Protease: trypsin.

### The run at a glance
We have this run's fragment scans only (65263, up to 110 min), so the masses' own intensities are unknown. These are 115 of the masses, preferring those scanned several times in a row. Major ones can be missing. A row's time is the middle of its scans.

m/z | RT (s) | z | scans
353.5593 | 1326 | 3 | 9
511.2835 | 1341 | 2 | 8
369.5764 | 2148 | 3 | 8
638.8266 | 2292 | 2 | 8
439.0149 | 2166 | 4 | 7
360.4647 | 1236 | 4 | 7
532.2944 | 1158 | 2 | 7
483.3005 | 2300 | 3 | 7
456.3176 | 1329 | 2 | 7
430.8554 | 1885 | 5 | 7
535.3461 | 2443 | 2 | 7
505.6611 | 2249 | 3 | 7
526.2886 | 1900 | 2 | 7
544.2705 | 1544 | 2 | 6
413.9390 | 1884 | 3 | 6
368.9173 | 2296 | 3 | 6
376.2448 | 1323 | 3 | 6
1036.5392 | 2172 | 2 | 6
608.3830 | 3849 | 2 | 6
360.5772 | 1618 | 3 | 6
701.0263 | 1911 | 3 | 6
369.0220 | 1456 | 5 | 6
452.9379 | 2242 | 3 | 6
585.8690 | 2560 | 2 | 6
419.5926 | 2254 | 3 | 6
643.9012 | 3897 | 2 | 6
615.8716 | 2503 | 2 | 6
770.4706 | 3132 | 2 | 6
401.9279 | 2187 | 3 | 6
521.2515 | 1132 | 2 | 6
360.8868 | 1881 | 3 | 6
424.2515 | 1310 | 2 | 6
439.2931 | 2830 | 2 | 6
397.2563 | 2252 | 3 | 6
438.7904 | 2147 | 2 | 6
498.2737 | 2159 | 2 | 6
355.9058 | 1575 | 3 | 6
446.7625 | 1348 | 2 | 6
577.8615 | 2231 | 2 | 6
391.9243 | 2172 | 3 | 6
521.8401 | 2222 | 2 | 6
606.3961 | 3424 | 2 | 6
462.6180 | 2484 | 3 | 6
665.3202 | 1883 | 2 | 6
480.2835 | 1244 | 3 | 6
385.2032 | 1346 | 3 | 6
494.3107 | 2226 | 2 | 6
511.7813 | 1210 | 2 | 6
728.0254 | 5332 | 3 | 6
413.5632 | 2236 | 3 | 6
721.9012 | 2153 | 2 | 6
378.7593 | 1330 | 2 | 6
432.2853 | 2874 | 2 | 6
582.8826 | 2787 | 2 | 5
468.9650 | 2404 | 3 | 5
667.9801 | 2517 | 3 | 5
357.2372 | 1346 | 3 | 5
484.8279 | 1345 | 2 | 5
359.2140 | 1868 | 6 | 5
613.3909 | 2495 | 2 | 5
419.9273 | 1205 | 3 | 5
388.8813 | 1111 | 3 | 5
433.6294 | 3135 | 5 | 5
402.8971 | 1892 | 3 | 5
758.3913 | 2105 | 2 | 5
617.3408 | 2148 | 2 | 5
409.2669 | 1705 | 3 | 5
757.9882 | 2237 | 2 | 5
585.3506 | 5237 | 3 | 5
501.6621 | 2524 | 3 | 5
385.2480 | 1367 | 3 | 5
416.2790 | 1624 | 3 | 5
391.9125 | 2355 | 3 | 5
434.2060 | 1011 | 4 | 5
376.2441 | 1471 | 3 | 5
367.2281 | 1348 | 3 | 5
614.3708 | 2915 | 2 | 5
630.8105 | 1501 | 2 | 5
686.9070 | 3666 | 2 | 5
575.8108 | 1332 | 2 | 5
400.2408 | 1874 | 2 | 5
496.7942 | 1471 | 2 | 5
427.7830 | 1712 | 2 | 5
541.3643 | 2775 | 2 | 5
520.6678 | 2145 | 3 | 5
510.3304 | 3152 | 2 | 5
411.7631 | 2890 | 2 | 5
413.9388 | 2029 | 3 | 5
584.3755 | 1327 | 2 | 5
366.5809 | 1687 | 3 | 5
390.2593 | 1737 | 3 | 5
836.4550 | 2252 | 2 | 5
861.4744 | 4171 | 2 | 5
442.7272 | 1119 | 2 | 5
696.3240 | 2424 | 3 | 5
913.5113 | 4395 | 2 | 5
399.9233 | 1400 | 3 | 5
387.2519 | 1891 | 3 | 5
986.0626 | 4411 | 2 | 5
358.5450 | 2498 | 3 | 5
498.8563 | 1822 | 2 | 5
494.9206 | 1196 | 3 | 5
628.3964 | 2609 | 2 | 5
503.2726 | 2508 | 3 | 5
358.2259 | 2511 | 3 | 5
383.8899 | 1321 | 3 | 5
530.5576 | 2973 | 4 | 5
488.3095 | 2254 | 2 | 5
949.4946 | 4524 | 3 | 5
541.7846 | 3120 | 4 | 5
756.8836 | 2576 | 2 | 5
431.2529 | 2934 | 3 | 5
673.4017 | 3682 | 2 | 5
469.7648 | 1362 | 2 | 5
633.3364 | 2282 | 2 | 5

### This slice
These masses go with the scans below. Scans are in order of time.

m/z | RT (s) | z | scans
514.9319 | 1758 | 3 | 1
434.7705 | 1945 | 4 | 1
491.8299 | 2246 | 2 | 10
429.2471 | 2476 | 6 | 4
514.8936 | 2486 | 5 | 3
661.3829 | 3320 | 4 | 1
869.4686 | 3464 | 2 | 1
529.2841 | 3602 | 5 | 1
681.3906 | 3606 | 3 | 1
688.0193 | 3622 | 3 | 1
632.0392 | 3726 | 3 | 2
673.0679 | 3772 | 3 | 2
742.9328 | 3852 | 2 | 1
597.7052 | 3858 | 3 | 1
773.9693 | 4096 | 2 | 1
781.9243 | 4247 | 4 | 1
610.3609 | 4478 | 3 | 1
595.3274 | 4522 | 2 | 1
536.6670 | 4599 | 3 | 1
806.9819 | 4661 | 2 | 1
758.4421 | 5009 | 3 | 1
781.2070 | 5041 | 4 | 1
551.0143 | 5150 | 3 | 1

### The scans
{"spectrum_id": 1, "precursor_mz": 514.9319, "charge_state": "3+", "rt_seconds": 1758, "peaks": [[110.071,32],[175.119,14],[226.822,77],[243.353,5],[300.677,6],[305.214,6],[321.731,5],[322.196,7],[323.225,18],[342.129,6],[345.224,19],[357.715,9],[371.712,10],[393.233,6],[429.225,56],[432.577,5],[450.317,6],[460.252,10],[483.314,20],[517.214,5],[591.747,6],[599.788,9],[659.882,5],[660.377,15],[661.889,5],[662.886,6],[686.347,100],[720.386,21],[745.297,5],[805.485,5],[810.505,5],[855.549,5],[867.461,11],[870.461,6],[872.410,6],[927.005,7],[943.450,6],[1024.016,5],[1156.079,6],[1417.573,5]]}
Fragment matches: 686.347 is y6, 429.225 is b6^2+, 110.071 is immonium H, 345.224 is y3, 175.119 is y1, 371.712 is b5^2+, 460.252 is y4, 599.788 is b9^2+, 300.677 is b3^2+, 342.129 is DPE internal, 305.214 is whole tag, 872.410 is y8, 943.450 is y9
Best match: [TMTpro]-HGTAADPEDAVR
Confidence: 0.99

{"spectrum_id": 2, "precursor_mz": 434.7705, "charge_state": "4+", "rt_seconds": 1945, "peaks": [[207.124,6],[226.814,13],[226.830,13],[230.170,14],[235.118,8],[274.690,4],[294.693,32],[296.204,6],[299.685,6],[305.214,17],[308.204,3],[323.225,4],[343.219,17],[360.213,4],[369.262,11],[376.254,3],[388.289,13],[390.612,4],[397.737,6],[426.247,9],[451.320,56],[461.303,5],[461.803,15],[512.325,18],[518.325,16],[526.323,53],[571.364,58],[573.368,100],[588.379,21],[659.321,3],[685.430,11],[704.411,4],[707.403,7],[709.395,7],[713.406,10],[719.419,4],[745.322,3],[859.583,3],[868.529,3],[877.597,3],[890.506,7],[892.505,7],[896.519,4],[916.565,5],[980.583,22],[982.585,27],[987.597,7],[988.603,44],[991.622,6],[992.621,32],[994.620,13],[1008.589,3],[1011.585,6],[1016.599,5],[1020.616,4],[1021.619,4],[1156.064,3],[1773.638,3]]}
Fragment matches: 451.320 is y1, 526.323 is b4^2+, 294.693 is y2^2+, 588.379 is y2, 343.219 is y3^2+, 305.214 is whole tag, 461.803 is b3^2+, 369.262 is b1^2+, 685.430 is y3
Best match: [TMTpro]-K[TMTpro]QGEPHK[TMTpro]
Confidence: 0.98

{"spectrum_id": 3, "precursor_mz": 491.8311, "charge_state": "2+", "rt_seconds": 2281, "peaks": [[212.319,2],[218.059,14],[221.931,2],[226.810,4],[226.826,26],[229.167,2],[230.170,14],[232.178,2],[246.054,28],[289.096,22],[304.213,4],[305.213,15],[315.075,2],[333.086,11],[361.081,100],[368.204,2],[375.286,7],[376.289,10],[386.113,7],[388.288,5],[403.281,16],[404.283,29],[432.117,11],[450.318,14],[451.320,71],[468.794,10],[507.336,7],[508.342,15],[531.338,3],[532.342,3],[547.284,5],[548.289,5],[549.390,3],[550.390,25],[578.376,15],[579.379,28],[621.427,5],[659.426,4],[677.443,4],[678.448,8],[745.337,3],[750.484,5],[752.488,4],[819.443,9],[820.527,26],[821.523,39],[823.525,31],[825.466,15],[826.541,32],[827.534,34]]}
Fragment matches: no assignments
Best match: no peptide assigned

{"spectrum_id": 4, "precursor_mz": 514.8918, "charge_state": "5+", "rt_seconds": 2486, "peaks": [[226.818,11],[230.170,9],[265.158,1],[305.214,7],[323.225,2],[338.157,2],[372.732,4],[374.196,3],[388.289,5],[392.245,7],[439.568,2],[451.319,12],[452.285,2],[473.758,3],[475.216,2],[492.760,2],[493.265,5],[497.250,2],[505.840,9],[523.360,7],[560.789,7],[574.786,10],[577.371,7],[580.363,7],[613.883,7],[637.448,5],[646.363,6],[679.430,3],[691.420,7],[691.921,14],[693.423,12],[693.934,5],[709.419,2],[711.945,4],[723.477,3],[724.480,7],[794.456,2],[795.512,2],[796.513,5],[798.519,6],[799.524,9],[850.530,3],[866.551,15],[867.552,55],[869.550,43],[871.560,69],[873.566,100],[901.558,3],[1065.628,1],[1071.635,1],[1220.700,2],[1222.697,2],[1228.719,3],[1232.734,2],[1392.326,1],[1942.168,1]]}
Fragment matches: 451.319 is y1, 574.786 is b8^2+, 305.214 is whole tag, 613.883 is y5^2+, 580.363 is y2, 646.363 is b3, 711.945 is y7^2+, 679.430 is y3, 794.456 is y4, 452.285 is b1, 497.250 is b7-18^2+
Best match: [TMTpro]-FGHHGGNHPVK[TMTpro]DVEK[TMTpro]
Confidence: 0.90

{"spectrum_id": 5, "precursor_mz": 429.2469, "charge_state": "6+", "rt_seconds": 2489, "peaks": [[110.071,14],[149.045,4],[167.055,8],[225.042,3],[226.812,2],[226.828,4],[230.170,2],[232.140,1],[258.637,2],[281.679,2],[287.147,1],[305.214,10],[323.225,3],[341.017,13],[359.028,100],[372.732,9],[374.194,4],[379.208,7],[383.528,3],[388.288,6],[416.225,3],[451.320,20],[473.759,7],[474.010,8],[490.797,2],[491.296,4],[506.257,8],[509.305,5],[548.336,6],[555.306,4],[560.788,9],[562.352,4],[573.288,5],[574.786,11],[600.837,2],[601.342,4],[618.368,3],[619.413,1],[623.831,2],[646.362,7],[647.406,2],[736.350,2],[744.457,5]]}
The same neutral mass as scan 4, at another charge and at about the same time. Shared peaks include scan 4's b3, b8^2+ and y1.
Fragment matches: 451.320 is y1, 110.071 is immonium H, 574.786 is b8^2+, 305.214 is whole tag, 506.257 is b7^2+, 646.362 is b3, 744.457 is PVK[TMTpro]D internal, 509.305 is b2, 562.352 is y2-18, 491.296 is b2-18, 618.368 is a3, 383.528 is b8^3+, 647.406 is VK[TMTpro]D internal, 281.679 is y2-18^2+
Best match: [TMTpro]-FGHHGGNHPVK[TMTpro]DVEK[TMTpro]
Confidence: 0.90

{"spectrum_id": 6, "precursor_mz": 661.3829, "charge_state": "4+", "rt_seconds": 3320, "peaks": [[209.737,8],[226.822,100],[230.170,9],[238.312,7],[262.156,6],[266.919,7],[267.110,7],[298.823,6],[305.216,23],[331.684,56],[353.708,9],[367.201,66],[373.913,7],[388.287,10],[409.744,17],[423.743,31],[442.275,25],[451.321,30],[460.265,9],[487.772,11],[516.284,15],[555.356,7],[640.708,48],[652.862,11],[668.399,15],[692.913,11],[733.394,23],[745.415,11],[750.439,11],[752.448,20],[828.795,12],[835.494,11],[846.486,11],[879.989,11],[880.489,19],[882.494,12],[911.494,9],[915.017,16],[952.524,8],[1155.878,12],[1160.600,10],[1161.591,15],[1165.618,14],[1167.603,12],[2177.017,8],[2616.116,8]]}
Fragment matches: 367.201 is b4^2+, 331.684 is b3^2+, 423.743 is b5^2+, 451.321 is y1, 442.275 is b1, 305.216 is whole tag, 733.394 is b4, 752.448 is y4, 516.284 is b7^2+, 692.913 is y7^2+, 487.772 is b6^2+, 846.486 is b5, 952.524 is y6
Best match: [TMTpro]-HYGALQGLNK[TMTpro]AETAEK[TMTpro]
Confidence: 0.99

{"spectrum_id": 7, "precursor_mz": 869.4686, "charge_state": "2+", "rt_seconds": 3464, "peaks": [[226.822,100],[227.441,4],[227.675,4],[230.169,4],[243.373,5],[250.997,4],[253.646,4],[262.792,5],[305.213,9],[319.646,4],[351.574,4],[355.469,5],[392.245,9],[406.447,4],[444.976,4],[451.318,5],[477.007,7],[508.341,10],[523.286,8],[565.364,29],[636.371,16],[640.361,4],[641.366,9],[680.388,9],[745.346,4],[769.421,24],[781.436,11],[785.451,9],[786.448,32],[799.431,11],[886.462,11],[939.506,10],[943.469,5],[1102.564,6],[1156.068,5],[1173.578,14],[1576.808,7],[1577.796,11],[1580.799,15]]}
Fragment matches: 565.364 is y3, 636.371 is b3, 1173.578 is b8, 781.436 is y5, 799.431 is b4, 886.462 is b5, 508.341 is y2, 939.506 is y7, 392.245 is b1, 680.388 is y4, 305.213 is whole tag, 523.286 is b2, 1102.564 is y8, 451.318 is y1
Best match: [TMTpro]-SMLYSATN[Deamidated]GGK[TMTpro]
Confidence: 0.99

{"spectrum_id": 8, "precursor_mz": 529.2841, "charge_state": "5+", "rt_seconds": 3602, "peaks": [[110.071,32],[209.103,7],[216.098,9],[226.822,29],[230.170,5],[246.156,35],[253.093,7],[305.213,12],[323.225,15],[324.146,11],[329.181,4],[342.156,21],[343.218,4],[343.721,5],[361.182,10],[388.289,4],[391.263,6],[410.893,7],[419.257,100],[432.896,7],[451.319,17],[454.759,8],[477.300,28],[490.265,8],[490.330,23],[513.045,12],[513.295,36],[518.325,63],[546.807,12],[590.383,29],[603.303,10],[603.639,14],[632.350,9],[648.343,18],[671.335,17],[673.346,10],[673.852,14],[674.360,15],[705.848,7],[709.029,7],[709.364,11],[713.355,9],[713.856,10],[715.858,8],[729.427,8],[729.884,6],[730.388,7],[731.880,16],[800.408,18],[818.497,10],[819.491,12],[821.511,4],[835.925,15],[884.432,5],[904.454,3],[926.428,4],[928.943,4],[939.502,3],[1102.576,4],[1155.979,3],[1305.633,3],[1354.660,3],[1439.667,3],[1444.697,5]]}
Fragment matches: 419.257 is b1, 518.325 is b2, 513.295 is b7-18^2+, 246.156 is y2, 110.071 is immonium H, 490.330 is a2, 342.156 is GFH internal, 800.408 is y10^2+, 648.343 is b9^2+, 671.335 is y14^3+, 731.880 is y9^2+, 835.925 is y11^2+, 674.360 is y8^2+, 603.639 is y12^3+ iso1, 305.213 is whole tag, 709.364 is y15^3+ iso1, 361.182 is y3, 603.303 is y12^3+, 454.759 is y5^2+, 209.103 is HA internal, 253.093 is HD internal, 709.029 is y15^3+, 391.263 is a1, 904.454 is y12^2+
Best match: [TMTpro]-NVLGFHAHDYYLK[TMTpro]DDAR
Confidence: 0.99

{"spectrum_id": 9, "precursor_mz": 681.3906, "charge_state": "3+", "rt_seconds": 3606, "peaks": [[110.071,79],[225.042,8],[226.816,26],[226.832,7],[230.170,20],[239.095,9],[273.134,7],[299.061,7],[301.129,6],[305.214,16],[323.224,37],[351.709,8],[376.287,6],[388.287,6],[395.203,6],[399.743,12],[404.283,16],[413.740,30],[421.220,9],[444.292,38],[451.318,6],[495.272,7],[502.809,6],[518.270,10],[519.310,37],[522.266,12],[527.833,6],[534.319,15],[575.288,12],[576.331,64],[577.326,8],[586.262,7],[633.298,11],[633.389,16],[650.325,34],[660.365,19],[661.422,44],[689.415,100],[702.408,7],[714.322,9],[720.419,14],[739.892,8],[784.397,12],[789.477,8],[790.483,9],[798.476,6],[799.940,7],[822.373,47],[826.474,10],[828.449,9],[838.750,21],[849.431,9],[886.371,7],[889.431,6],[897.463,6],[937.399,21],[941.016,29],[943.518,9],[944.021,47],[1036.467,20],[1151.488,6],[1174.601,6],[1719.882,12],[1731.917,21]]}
Fragment matches: 444.292 is y4, 519.310 is b4-17^2+, 660.365 is y6, 305.214 is whole tag, 828.449 is b10^2+, 799.940 is b9^2+, 889.431 is y8, 527.833 is b4^2+, 1174.601 is y11
Best match: [TMTpro]-MK[TMTpro]SVVNDTDGIVR
Confidence: 0.90

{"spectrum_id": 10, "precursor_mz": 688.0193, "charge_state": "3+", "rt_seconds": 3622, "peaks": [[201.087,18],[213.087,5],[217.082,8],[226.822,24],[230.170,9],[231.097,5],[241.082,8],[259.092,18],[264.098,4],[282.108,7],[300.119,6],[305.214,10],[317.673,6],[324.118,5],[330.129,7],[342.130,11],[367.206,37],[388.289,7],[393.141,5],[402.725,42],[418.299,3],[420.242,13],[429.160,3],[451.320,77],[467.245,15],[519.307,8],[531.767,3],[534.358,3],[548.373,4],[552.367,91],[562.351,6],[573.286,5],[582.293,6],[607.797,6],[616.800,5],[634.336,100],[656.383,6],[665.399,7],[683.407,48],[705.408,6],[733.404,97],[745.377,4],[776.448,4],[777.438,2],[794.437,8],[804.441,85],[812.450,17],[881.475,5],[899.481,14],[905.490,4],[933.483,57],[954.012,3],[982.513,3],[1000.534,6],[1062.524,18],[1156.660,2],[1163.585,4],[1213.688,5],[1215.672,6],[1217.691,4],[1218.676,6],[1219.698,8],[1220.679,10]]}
Fragment matches: 634.336 is b3, 733.404 is b4, 552.367 is y2, 804.441 is b5, 451.320 is y1, 933.483 is b6, 683.407 is y3, 259.092 is EE internal, 201.087 is AE internal, 1062.524 is b7, 812.450 is y4, 899.481 is y5, 420.242 is b1, 305.214 is whole tag, 519.307 is b2, 217.082 is SE internal, 794.437 is y4-18, 241.082 is EE-18 internal, 330.129 is AEE internal, 665.399 is y3-18, 705.408 is a4, 1000.534 is y6, 213.087 is ET-18 internal, 231.097 is ET internal, 881.475 is y5-18, 776.448 is a5, 905.490 is a6, 534.358 is y2-18, 982.513 is y6-18
Best match: [TMTpro]-DVDVAEETSEMTK[TMTpro]
Confidence: 0.99

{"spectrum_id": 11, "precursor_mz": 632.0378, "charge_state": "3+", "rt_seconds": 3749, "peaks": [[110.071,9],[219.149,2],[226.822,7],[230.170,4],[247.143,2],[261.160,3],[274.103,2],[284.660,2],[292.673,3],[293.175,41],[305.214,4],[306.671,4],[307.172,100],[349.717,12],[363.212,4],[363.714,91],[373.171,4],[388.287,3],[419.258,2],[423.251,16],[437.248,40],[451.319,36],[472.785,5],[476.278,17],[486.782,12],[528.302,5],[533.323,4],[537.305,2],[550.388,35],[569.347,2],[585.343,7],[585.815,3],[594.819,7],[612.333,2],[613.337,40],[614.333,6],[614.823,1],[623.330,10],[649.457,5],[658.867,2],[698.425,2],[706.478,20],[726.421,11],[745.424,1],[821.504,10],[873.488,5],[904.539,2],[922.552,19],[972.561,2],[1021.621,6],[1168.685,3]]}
Fragment matches: 307.172 is b3^2+, 363.714 is b4^2+, 437.248 is b5^2+, 613.337 is b3, 451.319 is y1, 550.388 is y2, 706.478 is y4, 922.552 is y6, 476.278 is b2, 486.782 is b6^2+, 726.421 is b4, 821.504 is y5, 623.330 is b9^2+, 110.071 is immonium H, 585.343 is a3, 594.819 is b8^2+, 1021.621 is y7, 873.488 is b5, 528.302 is b7-18^2+, 649.457 is y3, 373.171 is VTDG internal, 305.214 is whole tag, 585.815 is b8-18^2+, 1168.685 is y8, 261.160 is LF internal, 219.149 is FV-28 internal, 419.258 is b1, 537.305 is b7^2+, 904.539 is y6-18, 274.103 is TDG internal, 972.561 is b6, 698.425 is a4, 247.143 is FV internal, 614.823 is b9-17^2+
Best match: [TMTpro]-NGHLFVTDGVVK[TMTpro]
Confidence: 0.99

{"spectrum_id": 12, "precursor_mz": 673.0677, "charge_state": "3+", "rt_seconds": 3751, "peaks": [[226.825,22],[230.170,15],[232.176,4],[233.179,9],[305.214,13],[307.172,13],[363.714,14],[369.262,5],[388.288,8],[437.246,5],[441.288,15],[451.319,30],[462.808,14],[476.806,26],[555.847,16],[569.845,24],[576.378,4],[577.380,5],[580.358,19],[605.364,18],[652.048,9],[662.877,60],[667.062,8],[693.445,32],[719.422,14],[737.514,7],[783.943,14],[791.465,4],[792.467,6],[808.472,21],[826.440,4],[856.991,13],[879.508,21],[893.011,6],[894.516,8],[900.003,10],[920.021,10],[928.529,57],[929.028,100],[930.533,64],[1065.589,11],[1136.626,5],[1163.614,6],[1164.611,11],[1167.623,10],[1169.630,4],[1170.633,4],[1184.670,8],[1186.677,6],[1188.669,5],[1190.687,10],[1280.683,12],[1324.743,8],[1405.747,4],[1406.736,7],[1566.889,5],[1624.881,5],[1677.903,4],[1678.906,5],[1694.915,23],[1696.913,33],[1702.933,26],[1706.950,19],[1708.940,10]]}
Fragment matches: 662.877 is b7^2+, 693.445 is y3, 451.319 is y1, 476.806 is b4^2+, 569.845 is b5^2+, 808.472 is y4, 879.508 is y5, 580.358 is y2, 605.364 is b6^2+, 441.288 is b3^2+, 783.943 is b9^2+, 719.422 is b8^2+, 305.214 is whole tag, 1280.683 is y9, 1065.589 is y6, 1324.743 is b7, 667.062 is parent-18^3+, 737.514 is b1, 1136.626 is y7, 369.262 is b1^2+
Best match: [TMTpro]-K[TMTpro]GSAWADLEK[TMTpro]
Confidence: 0.99

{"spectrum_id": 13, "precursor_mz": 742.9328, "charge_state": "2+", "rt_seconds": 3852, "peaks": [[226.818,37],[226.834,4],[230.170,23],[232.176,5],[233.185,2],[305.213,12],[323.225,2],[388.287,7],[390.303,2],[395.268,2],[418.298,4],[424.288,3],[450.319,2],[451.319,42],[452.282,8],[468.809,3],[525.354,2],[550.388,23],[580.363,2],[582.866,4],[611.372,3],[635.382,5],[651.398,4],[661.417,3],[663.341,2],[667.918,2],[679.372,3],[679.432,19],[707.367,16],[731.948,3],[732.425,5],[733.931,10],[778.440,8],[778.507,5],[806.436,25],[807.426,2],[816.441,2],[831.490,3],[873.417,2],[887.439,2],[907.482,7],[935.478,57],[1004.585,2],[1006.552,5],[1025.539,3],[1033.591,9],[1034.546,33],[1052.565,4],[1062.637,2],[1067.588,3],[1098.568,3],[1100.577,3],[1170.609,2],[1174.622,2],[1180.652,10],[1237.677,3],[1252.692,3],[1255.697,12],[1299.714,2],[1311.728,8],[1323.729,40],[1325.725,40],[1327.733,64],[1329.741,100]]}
Fragment matches: 935.478 is b6, 451.319 is y1, 1034.546 is b7, 806.436 is b5, 550.388 is y2, 679.432 is y3, 707.367 is b4, 305.213 is whole tag, 733.931 is parent-18^2+, 1033.591 is y7, 452.282 is b1, 778.440 is a5, 907.482 is a6, 1006.552 is a7, 661.417 is y3-18, 679.372 is a4, 424.288 is a1
Best match: [TMTpro]-FD[Dehydrated]GTVEVK[TMTpro]
Confidence: 0.50
Alternatives: [TMTpro]-FDGT[Dehydrated]VEVK[TMTpro] (prob. 0.35)
The peaks do not settle the modification site.

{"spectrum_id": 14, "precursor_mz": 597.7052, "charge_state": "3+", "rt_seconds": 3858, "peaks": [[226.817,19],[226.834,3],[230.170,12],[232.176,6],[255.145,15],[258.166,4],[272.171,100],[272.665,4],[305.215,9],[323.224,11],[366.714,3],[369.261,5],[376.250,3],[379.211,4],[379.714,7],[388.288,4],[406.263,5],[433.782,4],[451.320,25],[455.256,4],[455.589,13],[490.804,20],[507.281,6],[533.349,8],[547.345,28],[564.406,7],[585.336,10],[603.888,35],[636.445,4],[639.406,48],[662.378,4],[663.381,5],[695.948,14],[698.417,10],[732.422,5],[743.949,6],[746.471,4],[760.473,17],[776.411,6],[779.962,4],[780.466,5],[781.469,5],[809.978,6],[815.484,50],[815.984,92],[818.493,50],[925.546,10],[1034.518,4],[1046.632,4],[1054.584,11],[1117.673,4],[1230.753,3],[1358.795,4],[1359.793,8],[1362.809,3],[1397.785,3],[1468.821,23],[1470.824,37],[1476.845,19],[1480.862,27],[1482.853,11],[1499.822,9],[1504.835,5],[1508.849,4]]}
Fragment matches: 272.171 is y2, 639.406 is b6^2+, 603.888 is b5^2+, 547.345 is b4^2+, 490.804 is b3^2+, 760.473 is b8^2+, 255.145 is y2-17, 695.948 is b7^2+, 1054.584 is y9, 698.417 is y6, 925.546 is y8, 585.336 is y5, 305.215 is whole tag, 369.261 is b1^2+, 433.782 is b2^2+
Best match: [TMTpro]-K[TMTpro]ENILALEPR
Confidence: 0.99

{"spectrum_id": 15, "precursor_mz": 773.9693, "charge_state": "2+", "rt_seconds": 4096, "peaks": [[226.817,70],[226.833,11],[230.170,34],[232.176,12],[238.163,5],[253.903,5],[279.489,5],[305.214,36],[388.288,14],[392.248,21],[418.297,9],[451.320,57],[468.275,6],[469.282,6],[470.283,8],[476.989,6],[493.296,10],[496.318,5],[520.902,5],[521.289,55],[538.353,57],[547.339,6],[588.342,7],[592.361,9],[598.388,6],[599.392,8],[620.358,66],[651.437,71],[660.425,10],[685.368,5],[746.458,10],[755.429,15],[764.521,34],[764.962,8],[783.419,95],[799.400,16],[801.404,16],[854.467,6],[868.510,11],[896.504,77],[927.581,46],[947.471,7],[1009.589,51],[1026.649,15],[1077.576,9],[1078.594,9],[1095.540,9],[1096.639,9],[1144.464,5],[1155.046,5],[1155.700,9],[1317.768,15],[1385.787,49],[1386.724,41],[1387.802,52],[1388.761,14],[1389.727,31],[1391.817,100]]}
Fragment matches: 783.419 is b4, 896.504 is b5, 651.437 is y3, 620.358 is b3, 451.320 is y1, 538.353 is y2, 521.289 is b2, 1009.589 is b6, 927.581 is y5, 305.214 is whole tag, 764.521 is y4, 392.248 is b1, 1026.649 is y6, 755.429 is a4, 868.510 is a5, 493.296 is a2, 592.361 is a3, 1155.700 is y7, 764.962 is parent-18^2+
Best match: [TMTpro]-SEVYILSK[TMTpro]
Confidence: 0.99

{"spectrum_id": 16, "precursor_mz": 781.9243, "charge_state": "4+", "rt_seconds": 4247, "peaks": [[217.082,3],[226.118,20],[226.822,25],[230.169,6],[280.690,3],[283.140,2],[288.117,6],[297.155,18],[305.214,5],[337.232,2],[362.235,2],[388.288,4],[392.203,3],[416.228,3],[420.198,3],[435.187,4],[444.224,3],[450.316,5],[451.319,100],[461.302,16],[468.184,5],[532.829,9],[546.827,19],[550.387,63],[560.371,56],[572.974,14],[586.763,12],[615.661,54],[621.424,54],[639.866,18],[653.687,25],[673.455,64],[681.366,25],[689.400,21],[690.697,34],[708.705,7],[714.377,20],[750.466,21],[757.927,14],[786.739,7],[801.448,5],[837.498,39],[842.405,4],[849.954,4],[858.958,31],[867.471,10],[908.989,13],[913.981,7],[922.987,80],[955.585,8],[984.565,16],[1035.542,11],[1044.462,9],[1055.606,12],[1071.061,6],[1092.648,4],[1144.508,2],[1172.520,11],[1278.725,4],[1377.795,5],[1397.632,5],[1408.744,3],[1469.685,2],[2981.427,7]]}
Fragment matches: 451.319 is y1, 922.987 is b15^2+, 673.455 is b4, 550.387 is y2, 560.371 is b3, 615.661 is b15^3+, 621.424 is y3, 837.498 is y5, 690.697 is b17^3+, 858.958 is b14^2+, 689.400 is b11^2+, 750.466 is y4, 714.377 is b18^3+, 226.118 is QP internal, 546.827 is b9^2+, 297.155 is PQA internal, 639.866 is b10^2+, 461.302 is b2, 984.565 is y6, 757.927 is b12^2+, 572.974 is b14^3+, 1055.606 is y7, 1035.542 is b17^2+, 955.585 is b8, 913.981 is b15-18^2+, 288.117 is SEA internal, 1071.061 is b18^2+, 305.214 is whole tag, 468.184 is HSDQ internal, 801.448 is b13^2+, 1377.795 is b11, 1092.648 is b9, 849.954 is b14-18^2+, 435.187 is AFSE internal, 1278.725 is b10, 217.082 is SE internal, 444.224 is PQAF internal, 420.198 is PGAGH internal, 283.140 is PGAG internal, 362.235 is b1
Best match: [TMTpro]-GVVIPGAGHWVHSDQPQAFSEAVK[TMTpro]
Confidence: 0.99

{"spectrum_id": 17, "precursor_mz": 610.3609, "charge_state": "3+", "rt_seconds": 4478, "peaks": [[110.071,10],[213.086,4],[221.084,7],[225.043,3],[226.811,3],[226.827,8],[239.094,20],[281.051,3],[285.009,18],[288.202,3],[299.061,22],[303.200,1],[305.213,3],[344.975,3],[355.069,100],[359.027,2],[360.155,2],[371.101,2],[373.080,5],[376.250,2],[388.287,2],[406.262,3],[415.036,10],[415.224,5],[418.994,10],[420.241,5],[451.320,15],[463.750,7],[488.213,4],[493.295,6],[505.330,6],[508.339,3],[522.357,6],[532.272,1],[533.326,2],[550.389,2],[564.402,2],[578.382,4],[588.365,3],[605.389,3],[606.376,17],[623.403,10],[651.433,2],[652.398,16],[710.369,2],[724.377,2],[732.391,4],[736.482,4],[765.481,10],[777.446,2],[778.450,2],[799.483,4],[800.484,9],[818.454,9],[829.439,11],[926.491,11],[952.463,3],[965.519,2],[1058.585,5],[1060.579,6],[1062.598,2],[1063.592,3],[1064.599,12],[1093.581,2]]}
Fragment matches: 606.376 is b3, 451.320 is y1, 623.403 is y3, 818.454 is b5, 493.295 is b2, 522.357 is y2, 505.330 is y2-17, 578.382 is a3, 736.482 is y4, 406.262 is b1, 588.365 is b3-18, 305.213 is whole tag, 605.389 is y3-18, 1093.581 is b7, 965.519 is b6, 303.200 is y3-18^2+
Best match: [TMTpro]-TSIPDFQITAK[TMTpro]
Confidence: 0.99

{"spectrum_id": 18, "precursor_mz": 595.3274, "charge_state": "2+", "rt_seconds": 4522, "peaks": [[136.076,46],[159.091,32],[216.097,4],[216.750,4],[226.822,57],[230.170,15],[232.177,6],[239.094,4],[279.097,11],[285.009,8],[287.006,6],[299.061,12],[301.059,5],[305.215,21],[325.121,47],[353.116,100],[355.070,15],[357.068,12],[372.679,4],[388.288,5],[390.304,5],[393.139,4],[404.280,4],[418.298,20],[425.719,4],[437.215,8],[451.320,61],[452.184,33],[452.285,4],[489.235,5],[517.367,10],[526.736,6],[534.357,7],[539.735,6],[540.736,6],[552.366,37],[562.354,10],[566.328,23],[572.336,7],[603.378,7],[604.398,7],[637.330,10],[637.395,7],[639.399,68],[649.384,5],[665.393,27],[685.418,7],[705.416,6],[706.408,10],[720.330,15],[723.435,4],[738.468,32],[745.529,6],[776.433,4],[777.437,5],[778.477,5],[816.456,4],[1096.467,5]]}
Fragment matches: 353.116 is b2, 639.399 is y3, 451.320 is y1, 325.121 is a2, 136.076 is immonium Y, 552.366 is y2, 452.184 is b3, 738.468 is y4, 305.215 is whole tag, 534.357 is y2-18
Best match: [Acetyl]-M[Oxidation]YVVSTK[TMTpro]
Confidence: 0.98
Likely interfering peptide: [TMTpro]-FNVLASQPADFDR (3+, m/z 595.31): 437.215 is y3, 566.328 is b2, 665.393 is b3, 720.330 is y6, 778.477 is b4

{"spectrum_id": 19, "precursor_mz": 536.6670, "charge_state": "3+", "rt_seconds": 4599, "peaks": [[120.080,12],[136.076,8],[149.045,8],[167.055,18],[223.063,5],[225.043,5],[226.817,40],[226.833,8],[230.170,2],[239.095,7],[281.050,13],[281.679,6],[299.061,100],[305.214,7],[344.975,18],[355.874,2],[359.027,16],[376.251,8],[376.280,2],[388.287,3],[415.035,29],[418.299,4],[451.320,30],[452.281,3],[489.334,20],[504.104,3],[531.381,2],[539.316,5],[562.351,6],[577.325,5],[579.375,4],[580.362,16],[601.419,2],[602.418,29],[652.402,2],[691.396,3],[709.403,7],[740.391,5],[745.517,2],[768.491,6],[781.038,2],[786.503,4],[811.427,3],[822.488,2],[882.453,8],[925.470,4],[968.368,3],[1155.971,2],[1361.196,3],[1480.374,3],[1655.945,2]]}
Fragment matches: 451.320 is y1, 602.418 is b3, 489.334 is b2, 580.362 is y2, 376.251 is b1, 305.214 is whole tag, 709.403 is y3, 768.491 is b5-18, 281.679 is y2-18^2+, 562.351 is y2-18, 786.503 is b5, 691.396 is y3-18, 822.488 is y4
Best match: [TMTpro]-ALLPSLEEK[TMTpro]
Confidence: 0.99

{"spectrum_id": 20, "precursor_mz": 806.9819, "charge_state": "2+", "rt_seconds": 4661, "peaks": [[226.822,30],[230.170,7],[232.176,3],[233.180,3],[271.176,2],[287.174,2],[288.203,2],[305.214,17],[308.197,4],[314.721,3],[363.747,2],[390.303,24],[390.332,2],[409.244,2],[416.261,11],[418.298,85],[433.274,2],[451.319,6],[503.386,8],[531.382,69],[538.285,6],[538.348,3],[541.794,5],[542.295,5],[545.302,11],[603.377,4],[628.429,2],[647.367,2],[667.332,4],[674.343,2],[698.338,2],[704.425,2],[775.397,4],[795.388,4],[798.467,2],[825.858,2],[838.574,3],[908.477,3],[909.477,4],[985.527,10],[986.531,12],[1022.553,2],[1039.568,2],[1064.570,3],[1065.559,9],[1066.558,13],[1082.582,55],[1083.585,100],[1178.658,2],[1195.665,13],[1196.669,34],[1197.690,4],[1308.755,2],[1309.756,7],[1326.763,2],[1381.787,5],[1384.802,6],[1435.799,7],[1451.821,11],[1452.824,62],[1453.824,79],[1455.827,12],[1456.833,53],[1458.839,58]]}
Fragment matches: 418.298 is b1, 531.382 is b2, 1082.582 is y9, 390.303 is a1, 305.214 is whole tag, 1195.665 is y10, 986.531 is y8 iso1, 545.302 is y4, 416.261 is y3, 985.527 is y8, 1065.559 is y9-17, 503.386 is a2, 538.285 is PPITE internal, 542.295 is y9^2+ iso1, 541.794 is y9^2+, 667.332 is PPITEE internal, 1197.690 is b8, 308.197 is LPP internal, 775.397 is y6, 838.574 is b5, 1064.570 is y9-18, 698.338 is PITEEQ internal, 288.203 is y2, 409.244 is PPIT internal, 628.429 is b3, 674.343 is y5, 271.176 is y2-17, 798.467 is parent-17^2+
Best match: [TMTpro]-LLPPITEEQIR
Confidence: 0.99

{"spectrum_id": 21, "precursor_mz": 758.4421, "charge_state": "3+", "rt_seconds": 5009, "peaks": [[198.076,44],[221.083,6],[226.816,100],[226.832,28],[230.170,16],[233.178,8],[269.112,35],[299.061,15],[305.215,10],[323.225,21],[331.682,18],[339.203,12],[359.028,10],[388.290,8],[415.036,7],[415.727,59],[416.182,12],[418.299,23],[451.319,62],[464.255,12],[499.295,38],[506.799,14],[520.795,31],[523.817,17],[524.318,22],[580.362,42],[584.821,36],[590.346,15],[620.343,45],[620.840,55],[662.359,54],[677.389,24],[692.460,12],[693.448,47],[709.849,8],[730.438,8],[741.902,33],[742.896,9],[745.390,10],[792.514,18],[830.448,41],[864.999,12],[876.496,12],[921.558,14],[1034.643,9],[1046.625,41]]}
Fragment matches: 451.319 is y1, 415.727 is b5^2+, 620.840 is b9^2+ iso1, 662.359 is b3, 693.448 is y3, 620.343 is b9^2+, 580.362 is y2, 830.448 is b5, 499.295 is b2, 584.821 is b8^2+, 520.795 is b7^2+, 331.682 is b3^2+, 792.514 is y4, 921.558 is y5, 464.255 is b6^2+, 339.203 is PLQ internal, 305.215 is whole tag, 1034.643 is y6
Best match: [TMTpro]-GHYPAPLQALEVIQ[Deamidated]K[TMTpro]
Confidence: 0.99

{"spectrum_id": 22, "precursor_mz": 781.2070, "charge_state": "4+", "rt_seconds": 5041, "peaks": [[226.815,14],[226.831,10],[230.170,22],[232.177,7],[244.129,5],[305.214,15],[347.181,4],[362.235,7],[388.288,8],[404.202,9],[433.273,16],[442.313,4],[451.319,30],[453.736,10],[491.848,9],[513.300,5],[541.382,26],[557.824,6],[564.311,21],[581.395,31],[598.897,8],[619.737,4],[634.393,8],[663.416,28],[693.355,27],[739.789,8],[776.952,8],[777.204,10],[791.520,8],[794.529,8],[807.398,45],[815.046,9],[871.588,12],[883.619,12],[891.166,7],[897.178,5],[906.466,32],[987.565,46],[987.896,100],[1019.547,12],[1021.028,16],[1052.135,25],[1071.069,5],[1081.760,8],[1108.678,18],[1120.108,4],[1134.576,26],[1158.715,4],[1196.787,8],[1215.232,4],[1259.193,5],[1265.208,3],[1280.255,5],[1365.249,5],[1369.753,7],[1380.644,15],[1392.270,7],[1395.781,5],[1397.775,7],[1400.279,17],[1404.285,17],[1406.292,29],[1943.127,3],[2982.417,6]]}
Fragment matches: 807.398 is b5, 906.466 is b6, 581.395 is y7^3+, 451.319 is y1, 663.416 is y9^3+, 693.355 is b4, 1134.576 is b8, 541.382 is y4^2+, 1052.135 is y10^2+, 564.311 is b3, 1108.678 is y11^2+, 1021.028 is b13^2+, 433.273 is b2, 1380.644 is b10, 305.214 is whole tag, 883.619 is y2, 1019.547 is b7, 871.588 is y7^2+, 777.204 is parent-17^4+ iso1, 815.046 is y6^2+, 491.848 is y3^2+, 1196.787 is y5, 776.952 is parent-17^4+, 598.897 is y5^2+, 1081.760 is y4, 891.166 is b16^3+, 362.235 is b1, 897.178 is y15^3+, 1215.232 is y13^2+, 442.313 is y2^2+, 1120.108 is b15^2+, 619.737 is y8^3+
Best match: [TMTpro]-GAMENVIDMDLK[TMTpro]DVVK[TMTpro]K[TMTpro]
Confidence: 0.99

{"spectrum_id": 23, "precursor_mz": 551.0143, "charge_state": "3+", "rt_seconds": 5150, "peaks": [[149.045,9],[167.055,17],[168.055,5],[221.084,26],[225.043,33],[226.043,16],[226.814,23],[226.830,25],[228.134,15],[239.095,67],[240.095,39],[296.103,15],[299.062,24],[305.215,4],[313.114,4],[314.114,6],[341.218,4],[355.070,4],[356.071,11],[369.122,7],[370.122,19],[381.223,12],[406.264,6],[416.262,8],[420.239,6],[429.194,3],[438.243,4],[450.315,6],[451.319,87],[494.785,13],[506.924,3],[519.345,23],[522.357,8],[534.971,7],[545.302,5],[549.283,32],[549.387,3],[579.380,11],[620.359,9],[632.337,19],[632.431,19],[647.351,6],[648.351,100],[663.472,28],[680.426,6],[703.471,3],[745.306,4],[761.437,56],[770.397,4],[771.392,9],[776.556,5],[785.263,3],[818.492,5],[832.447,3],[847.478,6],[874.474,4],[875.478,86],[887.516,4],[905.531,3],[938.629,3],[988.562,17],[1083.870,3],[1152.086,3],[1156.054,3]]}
Fragment matches: 648.351 is b3, 451.319 is y1, 875.478 is b5, 761.437 is b4, 549.283 is b2, 663.472 is y3, 988.562 is b6, 228.134 is LN internal, 620.359 is a3, 420.239 is b1, 847.478 is a5, 776.556 is y4, 305.215 is whole tag, 341.218 is LNL internal
Best match: [TMTpro]-DEVLNLLVK[TMTpro]
Confidence: 0.99
Likely interfering peptide: [TMTpro]-TLLADSLSELAGR (3+, m/z 550.65): 416.262 is y4, 519.345 is b2, 545.302 is y5, 632.337 is y6, 632.431 is b3, 703.471 is b4, 818.492 is b5, 832.447 is y8, 905.531 is b6

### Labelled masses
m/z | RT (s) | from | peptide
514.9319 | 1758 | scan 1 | [TMTpro]-HGTAADPEDAVR
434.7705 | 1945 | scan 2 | [TMTpro]-K[TMTpro]QGEPHK[TMTpro]
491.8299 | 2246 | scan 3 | no label
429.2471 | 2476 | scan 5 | [TMTpro]-FGHHGGNHPVK[TMTpro]DVEK[TMTpro]
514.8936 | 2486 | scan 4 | [TMTpro]-FGHHGGNHPVK[TMTpro]DVEK[TMTpro]
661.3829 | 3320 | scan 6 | [TMTpro]-HYGALQGLNK[TMTpro]AETAEK[TMTpro]
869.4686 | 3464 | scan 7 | [TMTpro]-SMLYSATN[Deamidated]GGK[TMTpro]
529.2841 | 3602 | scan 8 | [TMTpro]-NVLGFHAHDYYLK[TMTpro]DDAR
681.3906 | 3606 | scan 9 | [TMTpro]-MK[TMTpro]SVVNDTDGIVR
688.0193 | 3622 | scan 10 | [TMTpro]-DVDVAEETSEMTK[TMTpro]
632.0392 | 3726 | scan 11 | [TMTpro]-NGHLFVTDGVVK[TMTpro]
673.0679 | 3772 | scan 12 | [TMTpro]-K[TMTpro]GSAWADLEK[TMTpro]
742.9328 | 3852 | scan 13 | [TMTpro]-FD[Dehydrated]GTVEVK[TMTpro] (site uncertain)
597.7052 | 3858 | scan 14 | [TMTpro]-K[TMTpro]ENILALEPR
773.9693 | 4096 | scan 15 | [TMTpro]-SEVYILSK[TMTpro]
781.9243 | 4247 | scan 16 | [TMTpro]-GVVIPGAGHWVHSDQPQAFSEAVK[TMTpro]
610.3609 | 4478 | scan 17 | [TMTpro]-TSIPDFQITAK[TMTpro]
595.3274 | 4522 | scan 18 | [Acetyl]-M[Oxidation]YVVSTK[TMTpro]
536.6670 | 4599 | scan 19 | [TMTpro]-ALLPSLEEK[TMTpro]
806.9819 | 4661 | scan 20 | [TMTpro]-LLPPITEEQIR
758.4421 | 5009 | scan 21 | [TMTpro]-GHYPAPLQALEVIQ[Deamidated]K[TMTpro]
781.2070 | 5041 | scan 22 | [TMTpro]-GAMENVIDMDLK[TMTpro]DVVK[TMTpro]K[TMTpro]
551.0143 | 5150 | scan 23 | [TMTpro]-DEVLNLLVK[TMTpro]